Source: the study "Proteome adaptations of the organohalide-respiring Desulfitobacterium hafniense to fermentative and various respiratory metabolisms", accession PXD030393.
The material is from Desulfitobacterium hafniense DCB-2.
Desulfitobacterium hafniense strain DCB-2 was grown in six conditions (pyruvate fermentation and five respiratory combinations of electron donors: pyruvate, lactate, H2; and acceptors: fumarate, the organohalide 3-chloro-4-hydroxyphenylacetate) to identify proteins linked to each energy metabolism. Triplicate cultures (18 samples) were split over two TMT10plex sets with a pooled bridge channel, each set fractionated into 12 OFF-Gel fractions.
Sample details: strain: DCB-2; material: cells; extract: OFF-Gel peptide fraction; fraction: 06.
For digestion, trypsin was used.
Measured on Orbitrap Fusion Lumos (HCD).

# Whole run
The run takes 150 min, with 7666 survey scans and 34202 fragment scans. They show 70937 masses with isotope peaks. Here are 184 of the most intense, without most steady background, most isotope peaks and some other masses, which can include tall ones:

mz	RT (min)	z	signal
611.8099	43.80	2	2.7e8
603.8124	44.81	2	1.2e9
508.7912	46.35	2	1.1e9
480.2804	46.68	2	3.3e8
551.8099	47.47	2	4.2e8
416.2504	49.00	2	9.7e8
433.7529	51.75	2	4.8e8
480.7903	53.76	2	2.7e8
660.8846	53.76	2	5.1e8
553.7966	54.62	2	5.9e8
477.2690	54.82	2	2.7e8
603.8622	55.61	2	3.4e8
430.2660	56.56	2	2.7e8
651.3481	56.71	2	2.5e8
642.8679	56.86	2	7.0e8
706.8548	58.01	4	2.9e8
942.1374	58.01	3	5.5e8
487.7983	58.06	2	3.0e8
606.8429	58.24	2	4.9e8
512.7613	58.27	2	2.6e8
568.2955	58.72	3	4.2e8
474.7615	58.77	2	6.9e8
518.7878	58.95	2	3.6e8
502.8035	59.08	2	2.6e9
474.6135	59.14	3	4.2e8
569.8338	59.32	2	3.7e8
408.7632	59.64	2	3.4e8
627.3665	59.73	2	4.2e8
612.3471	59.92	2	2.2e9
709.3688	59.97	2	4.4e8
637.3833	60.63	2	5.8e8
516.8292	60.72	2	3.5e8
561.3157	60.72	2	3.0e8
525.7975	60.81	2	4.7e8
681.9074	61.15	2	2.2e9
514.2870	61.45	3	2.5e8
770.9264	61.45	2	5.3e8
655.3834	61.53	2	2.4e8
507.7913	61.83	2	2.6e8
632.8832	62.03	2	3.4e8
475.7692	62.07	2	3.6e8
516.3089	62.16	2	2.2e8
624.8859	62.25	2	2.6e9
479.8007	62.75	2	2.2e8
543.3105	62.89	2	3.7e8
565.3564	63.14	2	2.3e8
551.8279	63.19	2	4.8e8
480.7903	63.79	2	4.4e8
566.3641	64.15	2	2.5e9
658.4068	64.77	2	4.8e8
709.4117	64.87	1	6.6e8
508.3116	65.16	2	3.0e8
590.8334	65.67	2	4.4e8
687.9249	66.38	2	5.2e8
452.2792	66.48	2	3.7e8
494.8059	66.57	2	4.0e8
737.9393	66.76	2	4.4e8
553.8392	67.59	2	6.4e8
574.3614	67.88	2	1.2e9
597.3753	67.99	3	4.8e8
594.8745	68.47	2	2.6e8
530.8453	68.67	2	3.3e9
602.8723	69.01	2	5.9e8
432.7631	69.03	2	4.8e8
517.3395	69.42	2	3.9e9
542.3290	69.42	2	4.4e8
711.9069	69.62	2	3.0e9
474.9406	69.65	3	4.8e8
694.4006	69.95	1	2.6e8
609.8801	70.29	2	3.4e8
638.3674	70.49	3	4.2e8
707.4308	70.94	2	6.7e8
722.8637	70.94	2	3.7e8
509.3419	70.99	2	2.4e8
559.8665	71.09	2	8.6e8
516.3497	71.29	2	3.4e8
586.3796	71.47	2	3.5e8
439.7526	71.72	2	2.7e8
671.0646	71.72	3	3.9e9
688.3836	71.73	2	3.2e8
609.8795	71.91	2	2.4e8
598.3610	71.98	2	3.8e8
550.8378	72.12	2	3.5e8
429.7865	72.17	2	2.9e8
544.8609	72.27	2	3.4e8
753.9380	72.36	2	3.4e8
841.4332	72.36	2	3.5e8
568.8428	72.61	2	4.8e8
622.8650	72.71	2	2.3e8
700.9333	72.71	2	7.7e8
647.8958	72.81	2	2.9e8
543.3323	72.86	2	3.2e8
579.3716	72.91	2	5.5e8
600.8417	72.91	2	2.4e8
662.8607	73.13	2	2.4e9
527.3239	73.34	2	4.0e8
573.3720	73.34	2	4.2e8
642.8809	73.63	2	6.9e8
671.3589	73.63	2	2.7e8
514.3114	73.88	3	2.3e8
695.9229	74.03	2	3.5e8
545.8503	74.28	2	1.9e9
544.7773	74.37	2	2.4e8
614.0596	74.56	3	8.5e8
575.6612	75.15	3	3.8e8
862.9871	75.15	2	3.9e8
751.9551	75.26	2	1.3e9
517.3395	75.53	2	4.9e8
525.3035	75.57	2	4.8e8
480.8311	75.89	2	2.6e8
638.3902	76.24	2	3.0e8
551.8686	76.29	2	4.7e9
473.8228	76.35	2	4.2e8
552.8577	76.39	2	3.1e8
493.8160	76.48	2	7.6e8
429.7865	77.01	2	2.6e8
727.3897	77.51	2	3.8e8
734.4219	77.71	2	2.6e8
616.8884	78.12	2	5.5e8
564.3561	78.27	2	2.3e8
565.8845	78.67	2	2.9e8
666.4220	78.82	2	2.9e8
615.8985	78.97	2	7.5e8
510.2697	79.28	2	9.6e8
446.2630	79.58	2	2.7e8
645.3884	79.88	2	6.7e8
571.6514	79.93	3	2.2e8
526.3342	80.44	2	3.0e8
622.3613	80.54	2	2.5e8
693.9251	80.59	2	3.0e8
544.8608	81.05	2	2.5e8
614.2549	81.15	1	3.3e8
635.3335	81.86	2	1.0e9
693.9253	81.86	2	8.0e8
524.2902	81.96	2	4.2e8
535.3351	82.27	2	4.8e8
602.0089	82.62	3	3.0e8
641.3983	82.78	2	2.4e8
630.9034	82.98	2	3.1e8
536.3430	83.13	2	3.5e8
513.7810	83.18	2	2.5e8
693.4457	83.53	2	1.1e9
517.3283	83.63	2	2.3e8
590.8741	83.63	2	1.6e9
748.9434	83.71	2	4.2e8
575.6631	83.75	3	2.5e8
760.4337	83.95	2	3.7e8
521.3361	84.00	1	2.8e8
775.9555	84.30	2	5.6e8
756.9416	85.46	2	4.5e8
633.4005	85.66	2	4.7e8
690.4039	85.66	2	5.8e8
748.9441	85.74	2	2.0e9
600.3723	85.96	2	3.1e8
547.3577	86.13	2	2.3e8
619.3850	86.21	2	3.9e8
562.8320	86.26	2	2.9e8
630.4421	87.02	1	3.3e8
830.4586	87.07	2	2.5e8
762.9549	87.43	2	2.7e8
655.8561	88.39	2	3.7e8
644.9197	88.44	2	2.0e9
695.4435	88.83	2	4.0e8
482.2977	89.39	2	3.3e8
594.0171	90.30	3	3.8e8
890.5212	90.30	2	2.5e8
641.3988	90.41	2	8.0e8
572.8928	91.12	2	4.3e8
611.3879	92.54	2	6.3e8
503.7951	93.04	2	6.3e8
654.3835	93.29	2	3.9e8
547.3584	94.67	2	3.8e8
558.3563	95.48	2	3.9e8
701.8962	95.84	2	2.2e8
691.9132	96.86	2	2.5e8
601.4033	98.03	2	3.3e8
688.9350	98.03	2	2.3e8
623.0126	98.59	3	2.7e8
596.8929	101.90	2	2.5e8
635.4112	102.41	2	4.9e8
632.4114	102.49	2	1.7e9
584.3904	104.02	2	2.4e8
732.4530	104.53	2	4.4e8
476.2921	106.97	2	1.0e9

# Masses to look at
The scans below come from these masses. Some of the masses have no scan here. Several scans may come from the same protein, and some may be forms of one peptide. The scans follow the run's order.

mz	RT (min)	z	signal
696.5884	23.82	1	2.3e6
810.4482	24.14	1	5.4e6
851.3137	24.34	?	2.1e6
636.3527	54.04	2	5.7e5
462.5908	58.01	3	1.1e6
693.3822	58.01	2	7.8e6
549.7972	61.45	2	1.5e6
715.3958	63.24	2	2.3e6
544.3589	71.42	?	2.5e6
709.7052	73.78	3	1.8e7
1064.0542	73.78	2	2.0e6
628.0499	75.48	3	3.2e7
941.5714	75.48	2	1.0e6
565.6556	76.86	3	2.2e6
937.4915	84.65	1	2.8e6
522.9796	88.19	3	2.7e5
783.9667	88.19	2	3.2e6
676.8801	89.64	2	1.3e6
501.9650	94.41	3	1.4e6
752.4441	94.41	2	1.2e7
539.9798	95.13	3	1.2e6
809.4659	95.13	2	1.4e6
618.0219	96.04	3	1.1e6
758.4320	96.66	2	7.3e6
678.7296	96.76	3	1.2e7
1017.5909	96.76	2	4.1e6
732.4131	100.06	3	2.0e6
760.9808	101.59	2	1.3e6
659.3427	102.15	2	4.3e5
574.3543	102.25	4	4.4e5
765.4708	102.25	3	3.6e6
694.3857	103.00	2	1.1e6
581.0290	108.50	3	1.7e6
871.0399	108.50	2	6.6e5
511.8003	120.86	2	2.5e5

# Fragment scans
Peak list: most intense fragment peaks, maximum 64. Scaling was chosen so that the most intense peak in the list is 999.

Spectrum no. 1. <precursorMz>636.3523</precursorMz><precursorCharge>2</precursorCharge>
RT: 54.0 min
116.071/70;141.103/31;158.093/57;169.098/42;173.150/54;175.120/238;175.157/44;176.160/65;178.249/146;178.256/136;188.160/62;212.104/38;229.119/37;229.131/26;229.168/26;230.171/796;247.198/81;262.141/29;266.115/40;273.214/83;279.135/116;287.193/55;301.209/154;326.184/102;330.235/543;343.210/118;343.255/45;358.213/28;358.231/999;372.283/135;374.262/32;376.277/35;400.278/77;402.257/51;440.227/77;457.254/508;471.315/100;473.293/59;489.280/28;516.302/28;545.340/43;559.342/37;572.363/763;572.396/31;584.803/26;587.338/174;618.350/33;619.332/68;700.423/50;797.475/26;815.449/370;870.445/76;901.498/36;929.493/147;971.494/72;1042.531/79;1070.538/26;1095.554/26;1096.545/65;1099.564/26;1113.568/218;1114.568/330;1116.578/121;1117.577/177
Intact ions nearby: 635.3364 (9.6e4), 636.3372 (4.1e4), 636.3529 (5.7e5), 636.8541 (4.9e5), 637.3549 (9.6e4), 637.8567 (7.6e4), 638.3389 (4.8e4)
Top candidate: (+229.16)-ATGQLDNPAR
P(correct): 0.99
Could also be: none
From: Large ribosomal subunit protein uL29 (rpmC, B8G1X4)
Explained peaks: 175.120 [y1], 343.210 [y3], 457.254 [y4], 870.445 [y8], 971.494 [y9], 301.209 [b1], 402.257 [b2], 587.338 [b4], 700.423 [b5], 815.449 [b6], 929.493 [b7], 158.093 [y1-NH3], 229.131 [y2-NH3], 326.184 [y3-NH3], 440.227 [y4-NH3], 273.214 [a1], 374.262 [a2], 559.342 [a4], 901.498 [a7], 230.171 [tag ion]

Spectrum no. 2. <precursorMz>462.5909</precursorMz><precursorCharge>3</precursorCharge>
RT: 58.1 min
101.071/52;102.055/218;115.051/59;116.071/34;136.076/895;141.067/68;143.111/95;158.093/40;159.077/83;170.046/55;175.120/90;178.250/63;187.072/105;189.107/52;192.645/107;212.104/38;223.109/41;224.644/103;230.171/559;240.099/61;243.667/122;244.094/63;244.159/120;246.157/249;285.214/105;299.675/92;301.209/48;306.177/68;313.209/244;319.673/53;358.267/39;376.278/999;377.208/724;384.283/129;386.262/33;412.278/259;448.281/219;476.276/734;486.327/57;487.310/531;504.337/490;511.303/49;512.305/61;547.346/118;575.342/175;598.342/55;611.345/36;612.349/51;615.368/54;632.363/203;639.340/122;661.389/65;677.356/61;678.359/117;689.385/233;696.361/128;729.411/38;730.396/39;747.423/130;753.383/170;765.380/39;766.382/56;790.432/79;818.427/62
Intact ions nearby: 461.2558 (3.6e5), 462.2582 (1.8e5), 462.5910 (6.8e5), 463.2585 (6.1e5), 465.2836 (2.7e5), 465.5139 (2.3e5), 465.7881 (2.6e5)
Top candidate: (+229.16)-M(+15.99)VYGGEQK(+229.16)
P(correct): 0.99
Could also be: none
From: Amidohydrolase (Dhaf_1389, B8G2C7)
Explained peaks: 376.278 [y1], 504.337 [y2], 747.423 [y5], 377.208 [b1], 476.276 [b2], 639.340 [b3], 696.361 [b4], 753.383 [b5], 358.267 [y1-H2O], 486.327 [y2-H2O], 487.310 [y2-NH3], 244.159 [y2-NH3(2+)], 615.368 [y3-H2O], 729.411 [y5-H2O], 730.396 [y5-NH3], 412.278 [b2-CH4SO], 575.342 [b3-CH4SO], 632.363 [b4-CH4SO], 689.385 [b5-CH4SO], 818.427 [b6-CH4SO], 448.281 [a2], 611.345 [a3], 115.051 [GG internal], 159.077 [GE-CO internal], 187.072 [GE internal], 244.094 [GGE internal], 101.071 [immonium Q], 102.055 [immonium E], 136.076 [immonium Y], 230.171 [tag ion]

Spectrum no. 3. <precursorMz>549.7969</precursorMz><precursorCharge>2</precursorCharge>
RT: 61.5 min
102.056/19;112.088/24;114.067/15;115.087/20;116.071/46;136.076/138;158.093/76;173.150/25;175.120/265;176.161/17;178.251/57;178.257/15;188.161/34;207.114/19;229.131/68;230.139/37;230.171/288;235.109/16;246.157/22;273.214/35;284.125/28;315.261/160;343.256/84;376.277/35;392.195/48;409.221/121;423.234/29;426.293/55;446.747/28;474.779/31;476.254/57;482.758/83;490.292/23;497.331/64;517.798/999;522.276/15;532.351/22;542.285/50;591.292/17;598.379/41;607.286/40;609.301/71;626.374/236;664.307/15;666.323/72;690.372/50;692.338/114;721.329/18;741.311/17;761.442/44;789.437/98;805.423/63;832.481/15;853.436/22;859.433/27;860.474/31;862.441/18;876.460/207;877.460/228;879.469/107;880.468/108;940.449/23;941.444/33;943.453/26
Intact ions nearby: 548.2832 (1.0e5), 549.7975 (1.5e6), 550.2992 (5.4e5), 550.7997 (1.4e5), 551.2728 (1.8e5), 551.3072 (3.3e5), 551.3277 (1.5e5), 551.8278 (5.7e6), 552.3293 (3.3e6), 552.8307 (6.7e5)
Top candidate: (+229.16)-LM(+15.99)AEYAR
P(correct): 0.99
Could also be: none
From: ATP-dependent DNA helicase (Dhaf_1514, B8FP41)
Explained peaks: 175.120 [y1], 246.157 [y2], 409.221 [y3], 609.301 [y5], 343.256 [b1], 490.292 [b2], 690.372 [b4], 853.436 [b5], 158.093 [y1-NH3], 229.131 [y2-NH3], 392.195 [y3-NH3], 591.292 [y5-H2O], 692.338 [y6-CH4SO], 426.293 [b2-CH4SO], 497.331 [b3-CH4SO], 626.374 [b4-CH4SO], 789.437 [b5-CH4SO], 860.474 [b6-CH4SO], 315.261 [a1], 517.798 [p-CH4SO(2+)], 102.056 [immonium E], 112.088 [immonium R-NH3], 136.076 [immonium Y], 230.171 [tag ion]

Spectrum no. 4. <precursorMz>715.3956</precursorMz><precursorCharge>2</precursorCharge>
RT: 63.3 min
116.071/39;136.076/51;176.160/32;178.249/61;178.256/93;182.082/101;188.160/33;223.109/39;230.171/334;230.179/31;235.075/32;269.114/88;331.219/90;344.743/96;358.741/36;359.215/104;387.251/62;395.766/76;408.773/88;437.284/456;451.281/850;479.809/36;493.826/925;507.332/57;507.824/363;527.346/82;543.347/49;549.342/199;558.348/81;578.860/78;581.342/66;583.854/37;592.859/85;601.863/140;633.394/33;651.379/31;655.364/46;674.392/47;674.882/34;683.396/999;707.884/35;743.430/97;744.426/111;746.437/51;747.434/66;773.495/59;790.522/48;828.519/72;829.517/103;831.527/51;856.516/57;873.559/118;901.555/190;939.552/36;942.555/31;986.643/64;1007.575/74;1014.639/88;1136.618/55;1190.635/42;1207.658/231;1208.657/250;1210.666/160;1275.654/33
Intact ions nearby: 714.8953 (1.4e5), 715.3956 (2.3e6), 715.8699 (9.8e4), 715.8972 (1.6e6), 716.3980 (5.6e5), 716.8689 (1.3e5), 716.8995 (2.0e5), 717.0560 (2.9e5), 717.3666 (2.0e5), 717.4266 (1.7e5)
Top candidate: (+229.16)-EK(+229.16)GQIM(+15.99)SY
P(correct): 0.99
Could also be: none
From: isochorismate synthase (Dhaf_0469, B8FTY7)
Explained peaks: 182.082 [y1], 269.114 [y2], 359.215 [b1], 773.495 [b3], 901.555 [b4], 451.281 [b4(2+)], 1014.639 [b5], 507.824 [b5(2+)], 581.342 [b6(2+)], 1007.575 [y7-CH4SO], 331.219 [a1], 873.559 [a4], 986.643 [a5], 683.396 [p-CH4SO(2+)], 543.347 [K(+229.16)GQ internal], 136.076 [immonium Y], 230.171 [tag ion]

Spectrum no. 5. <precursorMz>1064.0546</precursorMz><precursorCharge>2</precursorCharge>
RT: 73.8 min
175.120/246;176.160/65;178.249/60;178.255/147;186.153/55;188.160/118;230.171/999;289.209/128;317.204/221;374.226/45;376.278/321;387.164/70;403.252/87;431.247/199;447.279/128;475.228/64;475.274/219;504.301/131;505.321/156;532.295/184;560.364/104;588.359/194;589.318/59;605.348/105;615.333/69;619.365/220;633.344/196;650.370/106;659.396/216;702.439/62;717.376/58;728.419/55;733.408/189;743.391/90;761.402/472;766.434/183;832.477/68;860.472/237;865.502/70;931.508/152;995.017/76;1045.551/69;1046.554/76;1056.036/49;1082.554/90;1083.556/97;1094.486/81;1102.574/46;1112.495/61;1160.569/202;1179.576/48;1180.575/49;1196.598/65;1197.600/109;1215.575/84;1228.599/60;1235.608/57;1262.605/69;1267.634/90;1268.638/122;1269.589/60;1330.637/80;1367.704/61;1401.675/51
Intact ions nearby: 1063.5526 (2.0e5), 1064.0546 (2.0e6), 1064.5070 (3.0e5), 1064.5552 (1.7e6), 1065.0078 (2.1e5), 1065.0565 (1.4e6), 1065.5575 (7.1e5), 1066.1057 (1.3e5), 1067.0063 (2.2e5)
Top candidate: (+229.16)-SNTTQVANGC(+57.02)VFNEK(+229.16)
P(correct): 0.99
Could also be: none
From: Global transcriptional regulator CodY (codY, B8FRG7)
Explained peaks: 376.278 [y1], 505.321 [y2], 619.365 [y3], 766.434 [y4], 865.502 [y5], 1082.554 [y7], 1196.598 [y8], 1267.634 [y9], 317.204 [b1], 431.247 [b2], 532.295 [b3], 633.344 [b4], 761.402 [b5], 860.472 [b6], 931.508 [b7], 1045.551 [b8], 1102.574 [b9], 1262.605 [b10], 1179.576 [y8-NH3], 615.333 [b4-H2O], 743.391 [b5-H2O], 289.209 [a1], 403.252 [a2], 504.301 [a3], 605.348 [a4], 733.408 [a5], 832.477 [a6], 230.171 [tag ion], 1046.554 [b8 M+1], 1083.556 [y7 M+1], 1180.575 [y8-NH3 M+1], 1268.638 [y9 M+1]

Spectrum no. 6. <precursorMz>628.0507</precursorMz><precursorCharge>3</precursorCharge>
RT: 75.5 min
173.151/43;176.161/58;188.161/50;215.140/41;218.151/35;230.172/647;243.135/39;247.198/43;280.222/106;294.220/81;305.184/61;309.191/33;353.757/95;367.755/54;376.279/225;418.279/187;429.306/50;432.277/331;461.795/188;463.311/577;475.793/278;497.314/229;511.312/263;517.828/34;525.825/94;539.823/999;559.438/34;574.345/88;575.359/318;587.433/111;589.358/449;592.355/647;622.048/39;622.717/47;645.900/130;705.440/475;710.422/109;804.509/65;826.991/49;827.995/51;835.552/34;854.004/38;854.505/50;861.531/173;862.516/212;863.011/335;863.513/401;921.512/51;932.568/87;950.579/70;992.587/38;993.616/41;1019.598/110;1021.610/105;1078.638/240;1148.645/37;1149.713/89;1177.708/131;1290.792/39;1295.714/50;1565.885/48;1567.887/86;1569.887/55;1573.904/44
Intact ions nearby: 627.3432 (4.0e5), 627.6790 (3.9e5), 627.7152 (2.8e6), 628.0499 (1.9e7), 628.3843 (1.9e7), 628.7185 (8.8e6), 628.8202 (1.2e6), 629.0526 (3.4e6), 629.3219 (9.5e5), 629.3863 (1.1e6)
Top candidate: (+229.16)-K(+229.16)FESAGVIESK(+229.16)
P(correct): 0.99
Could also be: none
From: Global transcriptional regulator CodY (codY, B8FRG7)
Explained peaks: 376.279 [y1], 463.311 [y2], 592.355 [y3], 705.440 [y4], 804.509 [y5], 861.531 [y6], 932.568 [y7], 1019.598 [y8], 1148.645 [y9], 1295.714 [y10], 587.433 [b1], 294.220 [b1(2+)], 367.755 [b2(2+)], 432.277 [b3(2+)], 950.579 [b4], 475.793 [b4(2+)], 1021.610 [b5], 511.312 [b5(2+)], 1078.638 [b6], 539.823 [b6(2+)], 1177.708 [b7], 589.358 [b7(2+)], 1290.792 [b8], 645.900 [b8(2+)], 710.422 [b9(2+)], 574.345 [y3-H2O], 559.438 [a1], 835.552 [a3], 993.616 [a5], 1149.713 [a7], 622.048 [p-H2O(3+)], 215.140 [IE-CO internal], 243.135 [IE internal], 230.172 [tag ion]

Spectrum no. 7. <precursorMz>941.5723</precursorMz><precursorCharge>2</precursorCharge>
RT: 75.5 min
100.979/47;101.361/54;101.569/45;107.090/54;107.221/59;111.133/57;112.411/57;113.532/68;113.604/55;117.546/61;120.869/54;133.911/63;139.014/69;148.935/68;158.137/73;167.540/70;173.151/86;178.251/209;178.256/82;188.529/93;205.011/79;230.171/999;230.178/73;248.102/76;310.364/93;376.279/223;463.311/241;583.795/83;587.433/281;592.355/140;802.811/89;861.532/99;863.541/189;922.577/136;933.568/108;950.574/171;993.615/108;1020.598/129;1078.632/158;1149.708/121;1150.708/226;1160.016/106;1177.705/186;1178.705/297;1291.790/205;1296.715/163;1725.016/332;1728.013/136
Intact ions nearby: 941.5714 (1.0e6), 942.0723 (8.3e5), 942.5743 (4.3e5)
Same neutral mass as scan 6, in a different charge state and at about the same time. Shared peaks include scan 6's b1, b4, b6, b7, y1, y2, y3 and y6.
Top candidate: (+229.16)-K(+229.16)FESAGVIESK(+229.16)
P(correct): 0.99
Could also be: none
From: Global transcriptional regulator CodY (codY, B8FRG7)
Explained peaks: 376.279 [y1], 463.311 [y2], 592.355 [y3], 861.532 [y6], 587.433 [b1], 863.541 [b3], 950.574 [b4], 1078.632 [b6], 1177.705 [b7], 922.577 [a4], 1149.708 [a7], 230.171 [tag ion]

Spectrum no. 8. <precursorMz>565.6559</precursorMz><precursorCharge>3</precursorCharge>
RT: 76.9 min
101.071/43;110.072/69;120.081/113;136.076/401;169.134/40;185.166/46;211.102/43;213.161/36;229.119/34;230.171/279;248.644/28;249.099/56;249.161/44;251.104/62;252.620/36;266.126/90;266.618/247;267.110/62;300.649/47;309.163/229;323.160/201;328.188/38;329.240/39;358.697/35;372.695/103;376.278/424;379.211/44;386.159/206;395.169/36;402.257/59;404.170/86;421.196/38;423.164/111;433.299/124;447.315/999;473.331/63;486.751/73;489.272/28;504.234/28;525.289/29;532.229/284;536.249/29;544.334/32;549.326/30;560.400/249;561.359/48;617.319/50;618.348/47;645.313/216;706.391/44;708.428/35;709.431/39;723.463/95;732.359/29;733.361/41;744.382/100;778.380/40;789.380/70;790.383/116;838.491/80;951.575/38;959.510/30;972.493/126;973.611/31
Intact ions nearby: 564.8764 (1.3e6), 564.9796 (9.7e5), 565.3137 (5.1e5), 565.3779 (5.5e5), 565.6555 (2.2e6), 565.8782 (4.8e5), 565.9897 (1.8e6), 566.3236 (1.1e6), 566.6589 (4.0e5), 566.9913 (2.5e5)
Top candidate: HEHQIVLDYIAK(+229.16)
P(correct): 0.99
Could also be: none
From: isochorismate synthase (Dhaf_0469, B8FTY7)
Explained peaks: 376.278 [y1], 447.315 [y2], 560.400 [y3], 723.463 [y4], 838.491 [y5], 951.575 [y6], 267.110 [b2], 404.170 [b3], 532.229 [b4], 266.618 [b4(2+)], 645.313 [b5], 323.160 [b5(2+)], 744.382 [b6], 372.695 [b6(2+)], 972.493 [b8], 486.751 [b8(2+)], 249.099 [b2-H2O], 386.159 [b3-H2O], 504.234 [a4], 617.319 [a5], 185.166 [IV-CO internal], 213.161 [IV internal], 229.119 [LD internal], 266.126 [HQ internal], 328.188 [VLD internal], 379.211 [HQI internal], 395.169 [EHQ internal], 101.071 [immonium Q], 110.072 [immonium H], 136.076 [immonium Y], 230.171 [tag ion]

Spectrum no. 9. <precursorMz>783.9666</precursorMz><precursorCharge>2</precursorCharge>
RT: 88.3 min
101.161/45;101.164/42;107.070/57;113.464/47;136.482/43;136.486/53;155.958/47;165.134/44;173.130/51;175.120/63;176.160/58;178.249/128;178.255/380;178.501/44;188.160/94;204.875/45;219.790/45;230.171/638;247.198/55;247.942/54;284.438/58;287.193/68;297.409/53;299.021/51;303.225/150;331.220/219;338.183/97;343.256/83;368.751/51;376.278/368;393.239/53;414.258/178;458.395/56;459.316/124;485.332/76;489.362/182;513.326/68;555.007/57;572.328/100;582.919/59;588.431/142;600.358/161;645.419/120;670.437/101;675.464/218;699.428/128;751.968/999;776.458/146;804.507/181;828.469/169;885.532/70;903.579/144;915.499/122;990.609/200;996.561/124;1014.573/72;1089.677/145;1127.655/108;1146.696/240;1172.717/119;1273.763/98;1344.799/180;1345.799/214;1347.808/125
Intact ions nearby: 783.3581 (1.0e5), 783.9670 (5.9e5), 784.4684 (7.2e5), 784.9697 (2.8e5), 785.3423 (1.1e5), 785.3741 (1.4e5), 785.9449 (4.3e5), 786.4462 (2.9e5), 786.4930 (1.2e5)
Top candidate: (+229.16)-TM(+15.99)VSVESVLK(+229.16)
P(correct): 0.99
Could also be: none
From: isochorismate synthase (Dhaf_0469, B8FTY7)
Explained peaks: 376.278 [y1], 489.362 [y2], 588.431 [y3], 675.464 [y4], 804.507 [y5], 903.579 [y6], 990.609 [y7], 1089.677 [y8], 331.220 [b1], 1172.717 [y9-CH4SO], 414.258 [b2-CH4SO], 513.326 [b3-CH4SO], 600.358 [b4-CH4SO], 699.428 [b5-CH4SO], 828.469 [b6-CH4SO], 915.499 [b7-CH4SO], 1014.573 [b8-CH4SO], 1127.655 [b9-CH4SO], 303.225 [a1], 751.968 [p-CH4SO(2+)], 230.171 [tag ion]

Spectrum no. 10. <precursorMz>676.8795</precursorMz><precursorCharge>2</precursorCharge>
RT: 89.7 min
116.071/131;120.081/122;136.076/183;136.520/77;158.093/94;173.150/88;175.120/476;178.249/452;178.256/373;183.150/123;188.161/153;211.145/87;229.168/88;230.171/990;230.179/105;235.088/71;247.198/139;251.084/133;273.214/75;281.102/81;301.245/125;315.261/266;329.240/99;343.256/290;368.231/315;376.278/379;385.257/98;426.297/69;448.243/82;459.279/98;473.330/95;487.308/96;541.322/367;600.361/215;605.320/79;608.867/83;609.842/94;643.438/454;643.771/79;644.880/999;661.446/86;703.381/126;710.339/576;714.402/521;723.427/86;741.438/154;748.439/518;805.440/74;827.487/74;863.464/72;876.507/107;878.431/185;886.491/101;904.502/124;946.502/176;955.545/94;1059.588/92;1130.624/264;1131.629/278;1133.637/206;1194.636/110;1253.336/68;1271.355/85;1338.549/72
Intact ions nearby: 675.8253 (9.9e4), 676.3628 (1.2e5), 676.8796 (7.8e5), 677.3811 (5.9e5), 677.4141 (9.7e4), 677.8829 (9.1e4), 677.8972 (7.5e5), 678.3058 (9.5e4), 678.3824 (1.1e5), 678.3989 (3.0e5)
Top candidate: (+229.16)-LM(+15.99)DISYPLR
P(correct): 0.99
Could also be: none
From: Peptidase M24 (Dhaf_2855, B8FXF9)
Explained peaks: 175.120 [y1], 385.257 [y3], 748.439 [y6], 863.464 [y7], 343.256 [b1], 605.320 [b3], 805.440 [b5], 158.093 [y1-NH3], 368.231 [y3-NH3], 946.502 [y8-CH4SO], 541.322 [b3-CH4SO], 741.438 [b5-CH4SO], 904.502 [b6-CH4SO], 315.261 [a1], 644.880 [p-CH4SO(2+)], 136.076 [immonium Y], 230.171 [tag ion]

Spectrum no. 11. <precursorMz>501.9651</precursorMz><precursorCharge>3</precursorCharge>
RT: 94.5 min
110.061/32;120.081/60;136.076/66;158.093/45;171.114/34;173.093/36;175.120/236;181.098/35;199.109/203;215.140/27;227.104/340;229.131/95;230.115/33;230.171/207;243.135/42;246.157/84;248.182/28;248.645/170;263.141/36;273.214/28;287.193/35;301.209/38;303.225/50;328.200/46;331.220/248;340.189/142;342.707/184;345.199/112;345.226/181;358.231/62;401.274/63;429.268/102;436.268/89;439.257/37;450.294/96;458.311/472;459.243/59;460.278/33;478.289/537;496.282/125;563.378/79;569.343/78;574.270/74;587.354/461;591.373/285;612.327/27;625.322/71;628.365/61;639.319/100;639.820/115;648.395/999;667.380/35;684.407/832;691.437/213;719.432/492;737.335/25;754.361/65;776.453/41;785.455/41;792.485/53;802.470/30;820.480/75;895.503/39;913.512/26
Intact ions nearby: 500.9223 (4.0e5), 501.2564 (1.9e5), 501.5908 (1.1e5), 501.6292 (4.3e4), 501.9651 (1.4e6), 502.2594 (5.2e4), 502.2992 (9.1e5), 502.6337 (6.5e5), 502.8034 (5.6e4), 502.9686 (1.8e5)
Top candidate: (+229.16)-TFLGATPEIVAR
P(correct): 0.99
Could also be: none
From: isochorismate synthase (Dhaf_0469, B8FTY7)
Explained peaks: 175.120 [y1], 246.157 [y2], 345.226 [y3], 458.311 [y4], 587.354 [y5], 684.407 [y6], 342.707 [y6(2+)], 785.455 [y7], 913.512 [y9], 331.220 [b1], 478.289 [b2], 591.373 [b3], 648.395 [b4], 719.432 [b5], 820.480 [b6], 158.093 [y1-NH3], 229.131 [y2-NH3], 328.200 [y3-NH3], 569.343 [y5-H2O], 667.380 [y6-NH3], 895.503 [y9-H2O], 460.278 [b2-H2O], 802.470 [b6-H2O], 303.225 [a1], 450.294 [a2], 563.378 [a3], 691.437 [a5], 792.485 [a6], 171.114 [LG internal], 173.093 [AT internal], 181.098 [TP-H2O internal], 199.109 [TP internal], 215.140 [EI-CO internal], 227.104 [PE internal], 230.115 [GAT internal], 243.135 [EI internal], 340.189 [PEI internal], 439.257 [PEIV internal], 120.081 [immonium F], 230.171 [tag ion]

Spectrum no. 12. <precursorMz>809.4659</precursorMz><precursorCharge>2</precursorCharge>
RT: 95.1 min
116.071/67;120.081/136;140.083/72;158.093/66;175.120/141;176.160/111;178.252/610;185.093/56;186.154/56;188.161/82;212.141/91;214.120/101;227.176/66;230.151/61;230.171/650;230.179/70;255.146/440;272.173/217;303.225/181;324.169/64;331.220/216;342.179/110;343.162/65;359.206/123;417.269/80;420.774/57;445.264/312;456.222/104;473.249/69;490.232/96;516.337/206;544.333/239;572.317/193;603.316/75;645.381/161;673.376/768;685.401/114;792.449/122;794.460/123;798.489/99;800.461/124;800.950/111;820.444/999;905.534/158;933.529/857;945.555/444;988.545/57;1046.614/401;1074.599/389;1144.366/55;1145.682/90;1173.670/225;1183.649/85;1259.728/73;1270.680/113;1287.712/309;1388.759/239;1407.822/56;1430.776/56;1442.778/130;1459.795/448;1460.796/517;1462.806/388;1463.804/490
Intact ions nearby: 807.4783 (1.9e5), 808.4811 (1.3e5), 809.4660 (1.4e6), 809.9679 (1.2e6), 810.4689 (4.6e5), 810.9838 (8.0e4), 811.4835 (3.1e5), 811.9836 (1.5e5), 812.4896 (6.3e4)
Top candidate: (+229.16)-TNVEFIIVNSPR
P(correct): 0.99
Could also be: none
From: Diaminopimelate epimerase (dapF, B8FSD4)
Explained peaks: 175.120 [y1], 272.173 [y2], 359.206 [y3], 473.249 [y4], 572.317 [y5], 685.401 [y6], 798.489 [y7], 945.555 [y8], 1074.599 [y9], 1173.670 [y10], 1287.712 [y11], 331.220 [b1], 445.264 [b2], 544.333 [b3], 673.376 [b4], 820.444 [b5], 933.529 [b6], 1046.614 [b7], 1145.682 [b8], 1259.728 [b9], 158.093 [y1-NH3], 255.146 [y2-NH3], 342.179 [y3-NH3], 456.222 [y4-NH3], 1270.680 [y11-NH3], 303.225 [a1], 417.269 [a2], 516.337 [a3], 645.381 [a4], 792.449 [a5], 905.534 [a6], 800.461 [p-H2O(2+)], 800.950 [p-NH3(2+)], 185.093 [SP internal], 214.120 [NV internal], 227.176 [II internal], 343.162 [NVE internal], 490.232 [NVEF internal], 120.081 [immonium F], 230.171 [tag ion]

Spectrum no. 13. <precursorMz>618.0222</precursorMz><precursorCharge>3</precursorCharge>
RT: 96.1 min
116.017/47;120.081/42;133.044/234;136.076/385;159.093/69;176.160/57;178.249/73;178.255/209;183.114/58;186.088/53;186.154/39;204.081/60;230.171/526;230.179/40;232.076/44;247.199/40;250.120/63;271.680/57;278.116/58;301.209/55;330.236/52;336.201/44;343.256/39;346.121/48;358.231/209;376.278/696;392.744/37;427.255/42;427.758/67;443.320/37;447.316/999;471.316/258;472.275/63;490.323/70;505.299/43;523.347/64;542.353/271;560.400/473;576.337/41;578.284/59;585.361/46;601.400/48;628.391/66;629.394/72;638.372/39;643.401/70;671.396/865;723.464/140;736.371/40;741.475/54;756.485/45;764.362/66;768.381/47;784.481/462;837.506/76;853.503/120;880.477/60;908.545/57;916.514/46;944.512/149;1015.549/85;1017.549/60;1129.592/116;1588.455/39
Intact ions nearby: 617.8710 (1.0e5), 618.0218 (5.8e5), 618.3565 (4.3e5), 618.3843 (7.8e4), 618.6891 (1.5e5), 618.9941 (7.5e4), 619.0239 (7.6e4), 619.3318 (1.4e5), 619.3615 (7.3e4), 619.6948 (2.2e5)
Top candidate: (+229.16)-QLAELC(+57.02)ANYLAK(+229.16)
P(correct): 0.99
Could also be: none
From: Single-stranded DNA-binding protein (Dhaf_4935, B8G0J3)
Explained peaks: 376.278 [y1], 447.316 [y2], 560.400 [y3], 723.464 [y4], 837.506 [y5], 908.545 [y6], 358.231 [b1], 471.316 [b2], 542.353 [b3], 671.396 [b4], 784.481 [b5], 944.512 [b6], 1015.549 [b7], 1129.592 [b8], 330.236 [a1], 443.320 [a2], 643.401 [a4], 756.485 [a5], 916.514 [a6], 186.088 [AN internal], 204.081 [C(+57.02)A-CO internal], 232.076 [C(+57.02)A internal], 250.120 [NY-CO internal], 278.116 [NY internal], 346.121 [C(+57.02)AN internal], 427.255 [LAEL internal], 133.044 [immonium C(cam)], 136.076 [immonium Y], 230.171 [tag ion]

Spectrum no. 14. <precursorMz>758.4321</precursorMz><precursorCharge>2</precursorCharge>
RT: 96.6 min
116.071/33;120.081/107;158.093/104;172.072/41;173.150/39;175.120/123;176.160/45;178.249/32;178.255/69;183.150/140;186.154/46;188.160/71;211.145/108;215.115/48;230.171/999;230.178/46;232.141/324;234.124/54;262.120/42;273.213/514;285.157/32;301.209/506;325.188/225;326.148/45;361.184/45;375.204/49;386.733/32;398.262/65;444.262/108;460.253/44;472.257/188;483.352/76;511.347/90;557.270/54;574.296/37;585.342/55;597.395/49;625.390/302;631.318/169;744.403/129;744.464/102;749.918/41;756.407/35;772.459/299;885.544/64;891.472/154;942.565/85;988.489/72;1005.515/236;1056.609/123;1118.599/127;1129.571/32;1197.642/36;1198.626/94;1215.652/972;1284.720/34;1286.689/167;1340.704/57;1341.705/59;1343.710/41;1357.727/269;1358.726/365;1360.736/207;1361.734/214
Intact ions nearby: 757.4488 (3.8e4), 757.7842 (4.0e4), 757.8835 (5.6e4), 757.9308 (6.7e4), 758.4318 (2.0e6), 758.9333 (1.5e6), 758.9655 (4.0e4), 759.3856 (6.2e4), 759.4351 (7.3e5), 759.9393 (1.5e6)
Top candidate: (+229.16)-APLNFIGNVEGR
P(correct): 0.99
Could also be: none
From: Phosphate acyltransferase (plsX, B8FRS7)
Explained peaks: 175.120 [y1], 232.141 [y2], 361.184 [y3], 460.253 [y4], 574.296 [y5], 631.318 [y6], 744.403 [y7], 891.472 [y8], 1005.515 [y9], 1118.599 [y10], 1215.652 [y11], 301.209 [b1], 398.262 [b2], 511.347 [b3], 625.390 [b4], 772.459 [b5], 885.544 [b6], 942.565 [b7], 1056.609 [b8], 1284.720 [b10], 158.093 [y1-NH3], 215.115 [y2-NH3], 557.270 [y5-NH3], 988.489 [y9-NH3], 1197.642 [y11-H2O], 1198.626 [y11-NH3], 273.213 [a1], 483.352 [a3], 597.395 [a4], 744.464 [a5], 749.918 [p-NH3(2+)], 172.072 [GN internal], 183.150 [PL-CO internal], 211.145 [PL internal], 234.124 [NF-CO internal], 262.120 [NF internal], 285.157 [IGN internal], 325.188 [PLN internal], 375.204 [LNF internal], 472.257 [PLNF internal], 585.342 [PLNFI internal], 120.081 [immonium F], 230.171 [tag ion]

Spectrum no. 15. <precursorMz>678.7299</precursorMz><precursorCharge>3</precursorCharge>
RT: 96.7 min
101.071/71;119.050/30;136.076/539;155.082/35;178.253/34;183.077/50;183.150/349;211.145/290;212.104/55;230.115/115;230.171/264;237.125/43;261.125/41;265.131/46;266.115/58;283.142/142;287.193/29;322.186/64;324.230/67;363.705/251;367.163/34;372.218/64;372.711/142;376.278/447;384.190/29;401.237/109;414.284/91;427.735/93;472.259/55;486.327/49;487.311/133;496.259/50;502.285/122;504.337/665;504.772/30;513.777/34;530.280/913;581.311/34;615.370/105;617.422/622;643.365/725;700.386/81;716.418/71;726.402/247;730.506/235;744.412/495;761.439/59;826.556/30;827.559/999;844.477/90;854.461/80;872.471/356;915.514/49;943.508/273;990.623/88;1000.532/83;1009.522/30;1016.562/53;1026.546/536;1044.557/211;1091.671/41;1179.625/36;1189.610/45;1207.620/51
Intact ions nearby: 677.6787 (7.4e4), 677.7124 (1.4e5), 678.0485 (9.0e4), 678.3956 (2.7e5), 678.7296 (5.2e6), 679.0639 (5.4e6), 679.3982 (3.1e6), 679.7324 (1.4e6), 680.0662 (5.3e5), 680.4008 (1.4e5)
Top candidate: (+229.16)-GNELTQATYPLLQK(+229.16)
P(correct): 0.99
Could also be: none
From: Phosphate acyltransferase (plsX, B8FRS7)
Explained peaks: 376.278 [y1], 504.337 [y2], 617.422 [y3], 730.506 [y4], 827.559 [y5], 414.284 [y5(2+)], 990.623 [y6], 1091.671 [y7], 287.193 [b1], 401.237 [b2], 530.280 [b3], 643.365 [b4], 744.412 [b5], 872.471 [b6], 943.508 [b7], 1044.557 [b8], 1207.620 [b9], 486.327 [y2-H2O], 487.311 [y2-NH3], 726.402 [b5-H2O], 854.461 [b6-H2O], 1026.546 [b8-H2O], 1189.610 [b9-H2O], 502.285 [a3], 615.370 [a4], 716.418 [a5], 844.477 [a6], 915.514 [a7], 1016.562 [a8], 1179.625 [a9], 183.150 [PL-CO internal], 211.145 [PL internal], 212.104 [TQ-H2O internal], 230.115 [TQ internal], 261.125 [YP internal], 324.230 [PLL internal], 101.071 [immonium Q], 136.076 [immonium Y], 230.171 [tag ion]

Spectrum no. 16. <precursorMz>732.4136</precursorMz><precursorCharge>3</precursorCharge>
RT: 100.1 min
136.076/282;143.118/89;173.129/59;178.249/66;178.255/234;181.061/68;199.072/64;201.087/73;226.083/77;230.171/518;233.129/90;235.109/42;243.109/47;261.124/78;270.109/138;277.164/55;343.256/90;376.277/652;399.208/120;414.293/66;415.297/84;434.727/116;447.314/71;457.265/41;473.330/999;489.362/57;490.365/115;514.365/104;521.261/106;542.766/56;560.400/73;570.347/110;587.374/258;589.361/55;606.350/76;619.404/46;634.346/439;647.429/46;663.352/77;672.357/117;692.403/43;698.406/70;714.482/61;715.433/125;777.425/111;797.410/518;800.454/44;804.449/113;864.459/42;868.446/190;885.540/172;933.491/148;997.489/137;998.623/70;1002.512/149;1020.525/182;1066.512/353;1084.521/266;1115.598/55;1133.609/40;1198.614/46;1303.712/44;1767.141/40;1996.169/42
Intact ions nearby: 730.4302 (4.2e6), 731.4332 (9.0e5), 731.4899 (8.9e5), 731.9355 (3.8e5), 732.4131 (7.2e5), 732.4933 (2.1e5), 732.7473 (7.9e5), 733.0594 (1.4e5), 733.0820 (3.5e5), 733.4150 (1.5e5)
Top candidate: (+229.16)-M(+15.99)GSIYAESILGIQNPK(+229.16)
P(correct): 0.99
Could also be: none
From: Phosphate acyltransferase (plsX, B8FRS7)
Explained peaks: 376.277 [y1], 473.330 [y2], 587.374 [y3], 715.433 [y4], 885.540 [y6], 998.623 [y7], 521.261 [b3], 634.346 [b4], 797.410 [b5], 868.446 [b6], 997.489 [b7], 1084.521 [b8], 570.347 [y3-NH3], 698.406 [y4-NH3], 457.265 [b3-CH4SO], 804.449 [b6-CH4SO], 933.491 [b7-CH4SO], 1020.525 [b8-CH4SO], 1066.512 [b8-H2O], 1133.609 [b9-CH4SO], 1303.712 [b11-CH4SO], 606.350 [a4], 201.087 [AE internal], 235.109 [YA internal], 243.109 [QN internal], 136.076 [immonium Y], 230.171 [tag ion]

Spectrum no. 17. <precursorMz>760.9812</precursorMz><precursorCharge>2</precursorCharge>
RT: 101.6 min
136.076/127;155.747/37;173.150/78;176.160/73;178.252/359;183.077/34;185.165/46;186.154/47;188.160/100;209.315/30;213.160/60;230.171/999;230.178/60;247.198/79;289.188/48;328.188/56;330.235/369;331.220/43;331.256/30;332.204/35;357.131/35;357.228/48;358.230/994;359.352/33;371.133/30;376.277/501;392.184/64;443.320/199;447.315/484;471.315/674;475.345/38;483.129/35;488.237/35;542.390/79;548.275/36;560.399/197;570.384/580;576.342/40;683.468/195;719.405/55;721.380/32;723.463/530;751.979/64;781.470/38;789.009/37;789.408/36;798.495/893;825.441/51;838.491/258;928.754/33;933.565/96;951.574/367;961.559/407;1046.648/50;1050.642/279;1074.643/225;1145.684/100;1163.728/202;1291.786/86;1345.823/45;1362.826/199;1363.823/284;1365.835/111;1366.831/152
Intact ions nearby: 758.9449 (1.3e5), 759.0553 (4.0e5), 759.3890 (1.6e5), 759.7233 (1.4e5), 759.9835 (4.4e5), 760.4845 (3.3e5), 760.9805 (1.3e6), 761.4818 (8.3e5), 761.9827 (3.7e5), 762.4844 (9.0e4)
Relative to scan 8, this peptide measures about 174.00 Da lighter. The peaks in common include that scan's y1, y2, y3, y4, y5 and y6. Shifted by that mass: that scan's b4 to 358.230 (b1 here), b5 to 471.315 (b2 here), b6 to 570.384 (b3 here), b8 to 798.495 (b5 here).
Top candidate: (+229.16)-QIVLDYIAK(+229.16)
P(correct): 0.99
Could also be: none
From: isochorismate synthase (Dhaf_0469, B8FTY7)
Explained peaks: 376.277 [y1], 447.315 [y2], 560.399 [y3], 723.463 [y4], 838.491 [y5], 951.574 [y6], 1050.642 [y7], 1163.728 [y8], 358.230 [b1], 471.315 [b2], 570.384 [b3], 683.468 [b4], 798.495 [b5], 961.559 [b6], 1074.643 [b7], 1145.684 [b8], 933.565 [y6-H2O], 781.470 [b5-NH3], 330.235 [a1], 443.320 [a2], 542.390 [a3], 1046.648 [a7], 751.979 [p-H2O(2+)], 185.165 [IV-CO internal], 213.160 [IV internal], 328.188 [VLD internal], 392.184 [LDY internal], 136.076 [immonium Y], 230.171 [tag ion]

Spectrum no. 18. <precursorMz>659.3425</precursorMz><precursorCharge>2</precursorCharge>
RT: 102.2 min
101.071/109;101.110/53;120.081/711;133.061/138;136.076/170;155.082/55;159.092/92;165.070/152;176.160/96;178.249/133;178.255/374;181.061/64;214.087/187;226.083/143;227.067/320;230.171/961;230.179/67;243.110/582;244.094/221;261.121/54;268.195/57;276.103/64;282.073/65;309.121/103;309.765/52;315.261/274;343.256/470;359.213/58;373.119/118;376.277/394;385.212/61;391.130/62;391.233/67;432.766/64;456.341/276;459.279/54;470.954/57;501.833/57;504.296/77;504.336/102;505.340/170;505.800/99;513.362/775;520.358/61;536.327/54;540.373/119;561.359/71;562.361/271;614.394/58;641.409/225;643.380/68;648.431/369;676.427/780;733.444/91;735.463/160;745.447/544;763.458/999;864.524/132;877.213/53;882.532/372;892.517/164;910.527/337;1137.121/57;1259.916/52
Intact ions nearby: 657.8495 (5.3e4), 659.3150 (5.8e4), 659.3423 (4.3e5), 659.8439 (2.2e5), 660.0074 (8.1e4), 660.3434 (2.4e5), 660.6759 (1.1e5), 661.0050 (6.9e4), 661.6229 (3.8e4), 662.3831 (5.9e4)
Top candidate: (+229.16)-ILGYSFM(+15.99)QN
P(correct): 0.99
Could also be: none
From: Global transcriptional regulator CodY (codY, B8FRG7)
Explained peaks: 133.061 [y1], 261.121 [y2], 343.256 [b1], 456.341 [b2], 513.362 [b3], 676.427 [b4], 763.458 [b5], 910.527 [b6], 243.110 [y2-H2O], 244.094 [y2-NH3], 391.130 [y3-NH3], 745.447 [b5-H2O], 892.517 [b6-H2O], 315.261 [a1], 648.431 [a4], 735.463 [a5], 882.532 [a6], 276.103 [M(+15.99)Q internal], 101.071 [immonium Q], 120.081 [immonium F], 136.076 [immonium Y], 230.171 [tag ion]

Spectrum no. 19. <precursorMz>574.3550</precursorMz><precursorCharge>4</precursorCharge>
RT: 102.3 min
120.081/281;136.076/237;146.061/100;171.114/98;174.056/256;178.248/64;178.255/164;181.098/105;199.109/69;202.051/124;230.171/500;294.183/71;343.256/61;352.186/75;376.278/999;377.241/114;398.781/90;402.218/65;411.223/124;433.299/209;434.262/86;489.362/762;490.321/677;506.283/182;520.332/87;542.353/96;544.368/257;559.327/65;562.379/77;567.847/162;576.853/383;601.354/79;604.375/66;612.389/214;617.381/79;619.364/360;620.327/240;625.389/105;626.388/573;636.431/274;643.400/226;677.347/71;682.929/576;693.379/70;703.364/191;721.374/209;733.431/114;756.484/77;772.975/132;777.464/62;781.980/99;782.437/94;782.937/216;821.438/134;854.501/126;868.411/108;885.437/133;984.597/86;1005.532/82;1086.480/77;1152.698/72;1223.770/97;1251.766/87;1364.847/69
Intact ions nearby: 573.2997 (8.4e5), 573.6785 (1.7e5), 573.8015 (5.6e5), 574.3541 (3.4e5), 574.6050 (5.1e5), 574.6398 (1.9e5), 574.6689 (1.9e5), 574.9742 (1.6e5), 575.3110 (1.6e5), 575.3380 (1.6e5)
Top candidate: (+229.16)-GIDRPAIVTVLPTLEGGK(+229.16)
P(correct): 0.90
Could also be: none
From: Phosphate acyltransferase (plsX, B8FRS7)
Explained peaks: 376.278 [y1], 433.299 [y2], 490.321 [y3], 619.364 [y4], 1152.698 [b9], 576.853 [b9(2+)], 1251.766 [b10], 626.388 [b10(2+)], 1364.847 [b11], 682.929 [b11(2+)], 781.980 [b13(2+)], 601.354 [y4-H2O], 567.847 [b9-H2O(2+)], 617.381 [b10-H2O(2+)], 772.975 [b13-H2O(2+)], 1223.770 [a10], 230.171 [tag ion]

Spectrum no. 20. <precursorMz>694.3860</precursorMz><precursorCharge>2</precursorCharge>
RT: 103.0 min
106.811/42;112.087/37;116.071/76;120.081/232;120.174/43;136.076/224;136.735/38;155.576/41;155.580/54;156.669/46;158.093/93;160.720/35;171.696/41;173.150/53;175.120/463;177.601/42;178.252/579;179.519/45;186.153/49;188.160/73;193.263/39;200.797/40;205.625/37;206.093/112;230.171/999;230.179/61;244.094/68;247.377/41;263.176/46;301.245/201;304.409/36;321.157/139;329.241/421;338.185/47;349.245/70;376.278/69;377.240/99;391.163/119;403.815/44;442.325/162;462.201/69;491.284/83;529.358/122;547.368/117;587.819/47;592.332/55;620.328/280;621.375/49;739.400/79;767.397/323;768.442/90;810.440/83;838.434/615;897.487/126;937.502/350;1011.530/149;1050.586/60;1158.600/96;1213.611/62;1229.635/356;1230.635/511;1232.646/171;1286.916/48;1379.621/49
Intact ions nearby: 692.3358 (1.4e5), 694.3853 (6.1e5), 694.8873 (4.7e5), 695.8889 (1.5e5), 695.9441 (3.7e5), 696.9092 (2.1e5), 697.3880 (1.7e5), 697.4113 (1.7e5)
Top candidate: (+229.16)-FNEFAVLYR
P(correct): 0.99
Could also be: none
From: ATP-dependent DNA helicase (Dhaf_1514, B8FP41)
Explained peaks: 175.120 [y1], 338.185 [y2], 621.375 [y5], 768.442 [y6], 897.487 [y7], 1011.530 [y8], 377.240 [b1], 491.284 [b2], 620.328 [b3], 767.397 [b4], 838.434 [b5], 937.502 [b6], 1050.586 [b7], 158.093 [y1-NH3], 321.157 [y2-NH3], 349.245 [a1], 592.332 [a3], 739.400 [a4], 810.440 [a5], 391.163 [NEF internal], 462.201 [NEFA internal], 112.087 [immonium R-NH3], 120.081 [immonium F], 136.076 [immonium Y], 230.171 [tag ion]

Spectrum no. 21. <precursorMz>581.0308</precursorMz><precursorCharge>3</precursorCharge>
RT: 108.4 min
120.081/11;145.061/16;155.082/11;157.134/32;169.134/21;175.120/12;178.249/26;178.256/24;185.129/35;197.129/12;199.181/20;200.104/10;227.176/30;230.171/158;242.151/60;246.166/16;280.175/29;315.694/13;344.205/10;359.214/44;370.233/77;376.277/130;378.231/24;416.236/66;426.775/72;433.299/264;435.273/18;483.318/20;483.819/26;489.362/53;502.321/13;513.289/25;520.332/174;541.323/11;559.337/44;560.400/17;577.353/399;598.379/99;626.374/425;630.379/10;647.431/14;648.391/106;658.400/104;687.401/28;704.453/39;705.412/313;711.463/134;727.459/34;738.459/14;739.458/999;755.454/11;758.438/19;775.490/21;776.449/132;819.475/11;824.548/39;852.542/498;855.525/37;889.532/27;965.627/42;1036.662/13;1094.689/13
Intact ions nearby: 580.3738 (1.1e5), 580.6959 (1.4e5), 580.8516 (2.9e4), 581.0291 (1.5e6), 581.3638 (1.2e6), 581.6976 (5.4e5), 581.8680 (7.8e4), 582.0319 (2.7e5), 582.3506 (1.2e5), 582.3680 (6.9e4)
Top candidate: (+229.16)-EGPLLILAGAGSGK(+229.16)
P(correct): 0.99
Could also be: none
From: ATP-dependent DNA helicase (Dhaf_1514, B8FP41)
Explained peaks: 376.277 [y1], 433.299 [y2], 520.332 [y3], 577.353 [y4], 648.391 [y5], 705.412 [y6], 776.449 [y7], 889.532 [y8], 359.214 [b1], 416.236 [b2], 513.289 [b3], 626.374 [b4], 739.458 [b5], 852.542 [b6], 965.627 [b7], 1036.662 [b8], 502.321 [y3-H2O], 559.337 [y4-H2O], 280.175 [y4-H2O(2+)], 630.379 [y5-H2O], 315.694 [y5-H2O(2+)], 687.401 [y6-H2O], 344.205 [y6-H2O(2+)], 758.438 [y7-H2O], 598.379 [a4], 711.463 [a5], 824.548 [a6], 145.061 [GS internal], 155.082 [GP internal], 157.134 [LA-CO internal], 185.129 [LA internal], 199.181 [LL-CO internal], 200.104 [AGA internal], 227.176 [LL internal], 242.151 [LAG internal], 230.171 [tag ion]
Apparently also in the isolation window: (+229.16)-DLTVPVLAGSALK(+229.16) (3+, m/z 581.37): 489.362 [y2], 560.400 [y3], 647.431 [y4], 658.400 [b4], 704.453 [y5], 755.454 [b5], 775.490 [y6]

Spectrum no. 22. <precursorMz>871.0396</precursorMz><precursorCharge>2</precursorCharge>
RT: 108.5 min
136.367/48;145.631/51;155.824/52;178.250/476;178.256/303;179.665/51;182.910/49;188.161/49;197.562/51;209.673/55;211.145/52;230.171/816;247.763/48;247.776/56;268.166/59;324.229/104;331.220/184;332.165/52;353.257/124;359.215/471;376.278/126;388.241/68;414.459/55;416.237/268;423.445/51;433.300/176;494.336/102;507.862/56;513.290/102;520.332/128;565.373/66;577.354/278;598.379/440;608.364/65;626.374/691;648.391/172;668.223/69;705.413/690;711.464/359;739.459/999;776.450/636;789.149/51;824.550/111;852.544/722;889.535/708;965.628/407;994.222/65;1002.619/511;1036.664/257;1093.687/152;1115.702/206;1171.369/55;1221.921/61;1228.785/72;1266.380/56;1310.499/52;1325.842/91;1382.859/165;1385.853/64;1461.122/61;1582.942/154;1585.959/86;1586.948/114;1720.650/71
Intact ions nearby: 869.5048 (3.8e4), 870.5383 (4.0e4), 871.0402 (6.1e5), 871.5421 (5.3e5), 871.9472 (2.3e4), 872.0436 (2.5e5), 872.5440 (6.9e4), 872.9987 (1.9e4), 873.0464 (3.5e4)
Same neutral mass as scan 21, at another charge and at about the same time. The peaks in common include that scan's y1, y2, y3, y4, y5, y6, y7 and y8.
Top candidate: (+229.16)-EGPLLILAGAGSGK(+229.16)
P(correct): 0.99
Could also be: none
From: ATP-dependent DNA helicase (Dhaf_1514, B8FP41)
Explained peaks: 376.278 [y1], 433.300 [y2], 520.332 [y3], 577.354 [y4], 648.391 [y5], 705.413 [y6], 776.450 [y7], 889.535 [y8], 1002.619 [y9], 1115.702 [y10], 1228.785 [y11], 1325.842 [y12], 1382.859 [y13], 359.215 [b1], 416.237 [b2], 513.290 [b3], 626.374 [b4], 739.459 [b5], 852.544 [b6], 965.628 [b7], 1036.664 [b8], 1093.687 [b9], 608.364 [b4-H2O], 331.220 [a1], 388.241 [a2], 598.379 [a4], 711.464 [a5], 824.550 [a6], 211.145 [PL internal], 268.166 [GPL internal], 324.229 [PLL internal], 230.171 [tag ion]

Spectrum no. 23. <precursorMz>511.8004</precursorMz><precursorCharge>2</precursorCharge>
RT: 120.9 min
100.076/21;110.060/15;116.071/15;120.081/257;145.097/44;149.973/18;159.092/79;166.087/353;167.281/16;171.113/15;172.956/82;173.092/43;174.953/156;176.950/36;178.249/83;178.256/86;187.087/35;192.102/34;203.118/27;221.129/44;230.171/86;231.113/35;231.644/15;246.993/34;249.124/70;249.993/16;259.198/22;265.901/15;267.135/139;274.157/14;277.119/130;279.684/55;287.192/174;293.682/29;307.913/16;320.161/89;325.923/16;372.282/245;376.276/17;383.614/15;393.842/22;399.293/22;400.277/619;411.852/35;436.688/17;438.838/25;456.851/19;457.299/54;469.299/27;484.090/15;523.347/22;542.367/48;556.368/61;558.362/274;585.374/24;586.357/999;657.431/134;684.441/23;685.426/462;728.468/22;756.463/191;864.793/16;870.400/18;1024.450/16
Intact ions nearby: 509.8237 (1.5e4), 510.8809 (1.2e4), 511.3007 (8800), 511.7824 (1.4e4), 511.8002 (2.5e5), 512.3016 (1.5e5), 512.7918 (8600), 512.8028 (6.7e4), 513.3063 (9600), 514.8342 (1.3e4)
Top candidate: (+229.16)-GLWVATF
P(correct): 0.99
Could also be: none
From: ATP-dependent DNA helicase (Dhaf_1514, B8FP41)
Explained peaks: 166.087 [y1], 267.135 [y2], 287.192 [b1], 400.277 [b2], 586.357 [b3], 685.426 [b4], 756.463 [b5], 249.124 [y2-H2O], 320.161 [y3-H2O], 259.198 [a1], 372.282 [a2], 558.362 [a3], 657.431 [a4], 728.468 [a5], 145.097 [AT-CO internal], 171.113 [VA internal], 173.092 [AT internal], 120.081 [immonium F], 159.092 [immonium W], 230.171 [tag ion]

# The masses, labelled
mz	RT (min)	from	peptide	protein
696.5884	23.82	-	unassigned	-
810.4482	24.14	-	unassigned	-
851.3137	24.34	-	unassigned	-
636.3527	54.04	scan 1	(+229.16)-ATGQLDNPAR	rpmC
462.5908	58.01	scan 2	(+229.16)-M(+15.99)VYGGEQK(+229.16)	Amidohydrolase (B8G2C7)
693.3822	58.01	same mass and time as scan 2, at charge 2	(+229.16)-M(+15.99)VYGGEQK(+229.16)	Amidohydrolase (B8G2C7)
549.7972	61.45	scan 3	(+229.16)-LM(+15.99)AEYAR	ATP-dependent DNA helicase (B8FP41)
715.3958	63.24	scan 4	(+229.16)-EK(+229.16)GQIM(+15.99)SY	isochorismate synthase (B8FTY7)
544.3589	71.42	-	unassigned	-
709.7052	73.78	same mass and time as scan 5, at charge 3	(+229.16)-SNTTQVANGC(+57.02)VFNEK(+229.16)	codY
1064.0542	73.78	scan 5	(+229.16)-SNTTQVANGC(+57.02)VFNEK(+229.16)	codY
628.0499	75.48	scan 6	(+229.16)-K(+229.16)FESAGVIESK(+229.16)	codY
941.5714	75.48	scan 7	(+229.16)-K(+229.16)FESAGVIESK(+229.16)	codY
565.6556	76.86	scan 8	HEHQIVLDYIAK(+229.16)	isochorismate synthase (B8FTY7)
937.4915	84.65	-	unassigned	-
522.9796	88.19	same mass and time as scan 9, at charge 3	(+229.16)-TM(+15.99)VSVESVLK(+229.16)	isochorismate synthase (B8FTY7)
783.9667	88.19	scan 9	(+229.16)-TM(+15.99)VSVESVLK(+229.16)	isochorismate synthase (B8FTY7)
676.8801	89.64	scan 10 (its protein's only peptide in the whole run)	(+229.16)-LM(+15.99)DISYPLR	Peptidase M24 (B8FXF9) (rests on one peptide)
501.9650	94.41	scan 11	(+229.16)-TFLGATPEIVAR	isochorismate synthase (B8FTY7)
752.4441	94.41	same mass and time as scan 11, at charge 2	(+229.16)-TFLGATPEIVAR	isochorismate synthase (B8FTY7)
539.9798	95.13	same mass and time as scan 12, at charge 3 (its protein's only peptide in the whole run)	(+229.16)-TNVEFIIVNSPR	dapF (rests on one peptide)
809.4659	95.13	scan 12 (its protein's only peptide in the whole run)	(+229.16)-TNVEFIIVNSPR	dapF (rests on one peptide)
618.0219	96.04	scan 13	(+229.16)-QLAELC(+57.02)ANYLAK(+229.16)	Single-stranded DNA-binding protein (B8G0J3)
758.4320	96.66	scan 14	(+229.16)-APLNFIGNVEGR	plsX
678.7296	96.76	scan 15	(+229.16)-GNELTQATYPLLQK(+229.16)	plsX
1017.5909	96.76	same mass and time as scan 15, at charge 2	(+229.16)-GNELTQATYPLLQK(+229.16)	plsX
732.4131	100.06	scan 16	(+229.16)-M(+15.99)GSIYAESILGIQNPK(+229.16)	plsX
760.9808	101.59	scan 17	(+229.16)-QIVLDYIAK(+229.16)	isochorismate synthase (B8FTY7)
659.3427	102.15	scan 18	(+229.16)-ILGYSFM(+15.99)QN	codY
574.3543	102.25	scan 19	(+229.16)-GIDRPAIVTVLPTLEGGK(+229.16)	plsX
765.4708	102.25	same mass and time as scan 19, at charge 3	(+229.16)-GIDRPAIVTVLPTLEGGK(+229.16)	plsX
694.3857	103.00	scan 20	(+229.16)-FNEFAVLYR	ATP-dependent DNA helicase (B8FP41)
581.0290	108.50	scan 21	(+229.16)-EGPLLILAGAGSGK(+229.16)	ATP-dependent DNA helicase (B8FP41)
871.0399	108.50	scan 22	(+229.16)-EGPLLILAGAGSGK(+229.16)	ATP-dependent DNA helicase (B8FP41)
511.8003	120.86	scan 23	(+229.16)-GLWVATF	ATP-dependent DNA helicase (B8FP41)

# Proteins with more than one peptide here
- Scans 3, 20, 21, 22 and 23: 4 peptides of ATP-dependent DNA helicase (Dhaf_1514, B8FP41). These scans cover residues 19-32, 80-86, 346-354 and 745-751 of its 755 residues.
- Scans 4, 8, 9, 11 and 17: 5 peptides of isochorismate synthase (Dhaf_0469, B8FTY7). These scans cover residues 161-170, 190-201, 203-210 and 239-250 of its 386 residues.
- Scans 5, 6, 7 and 18: 3 peptides of Global transcriptional regulator CodY (codY, B8FRG7). These scans cover residues 49-57, 89-103 and 225-235 of its 262 residues.
- Scans 14, 15, 16 and 19: 4 peptides of Phosphate acyltransferase (plsX, B8FRS7). These scans cover residues 118-135, 157-172 and 185-210 of its 334 residues.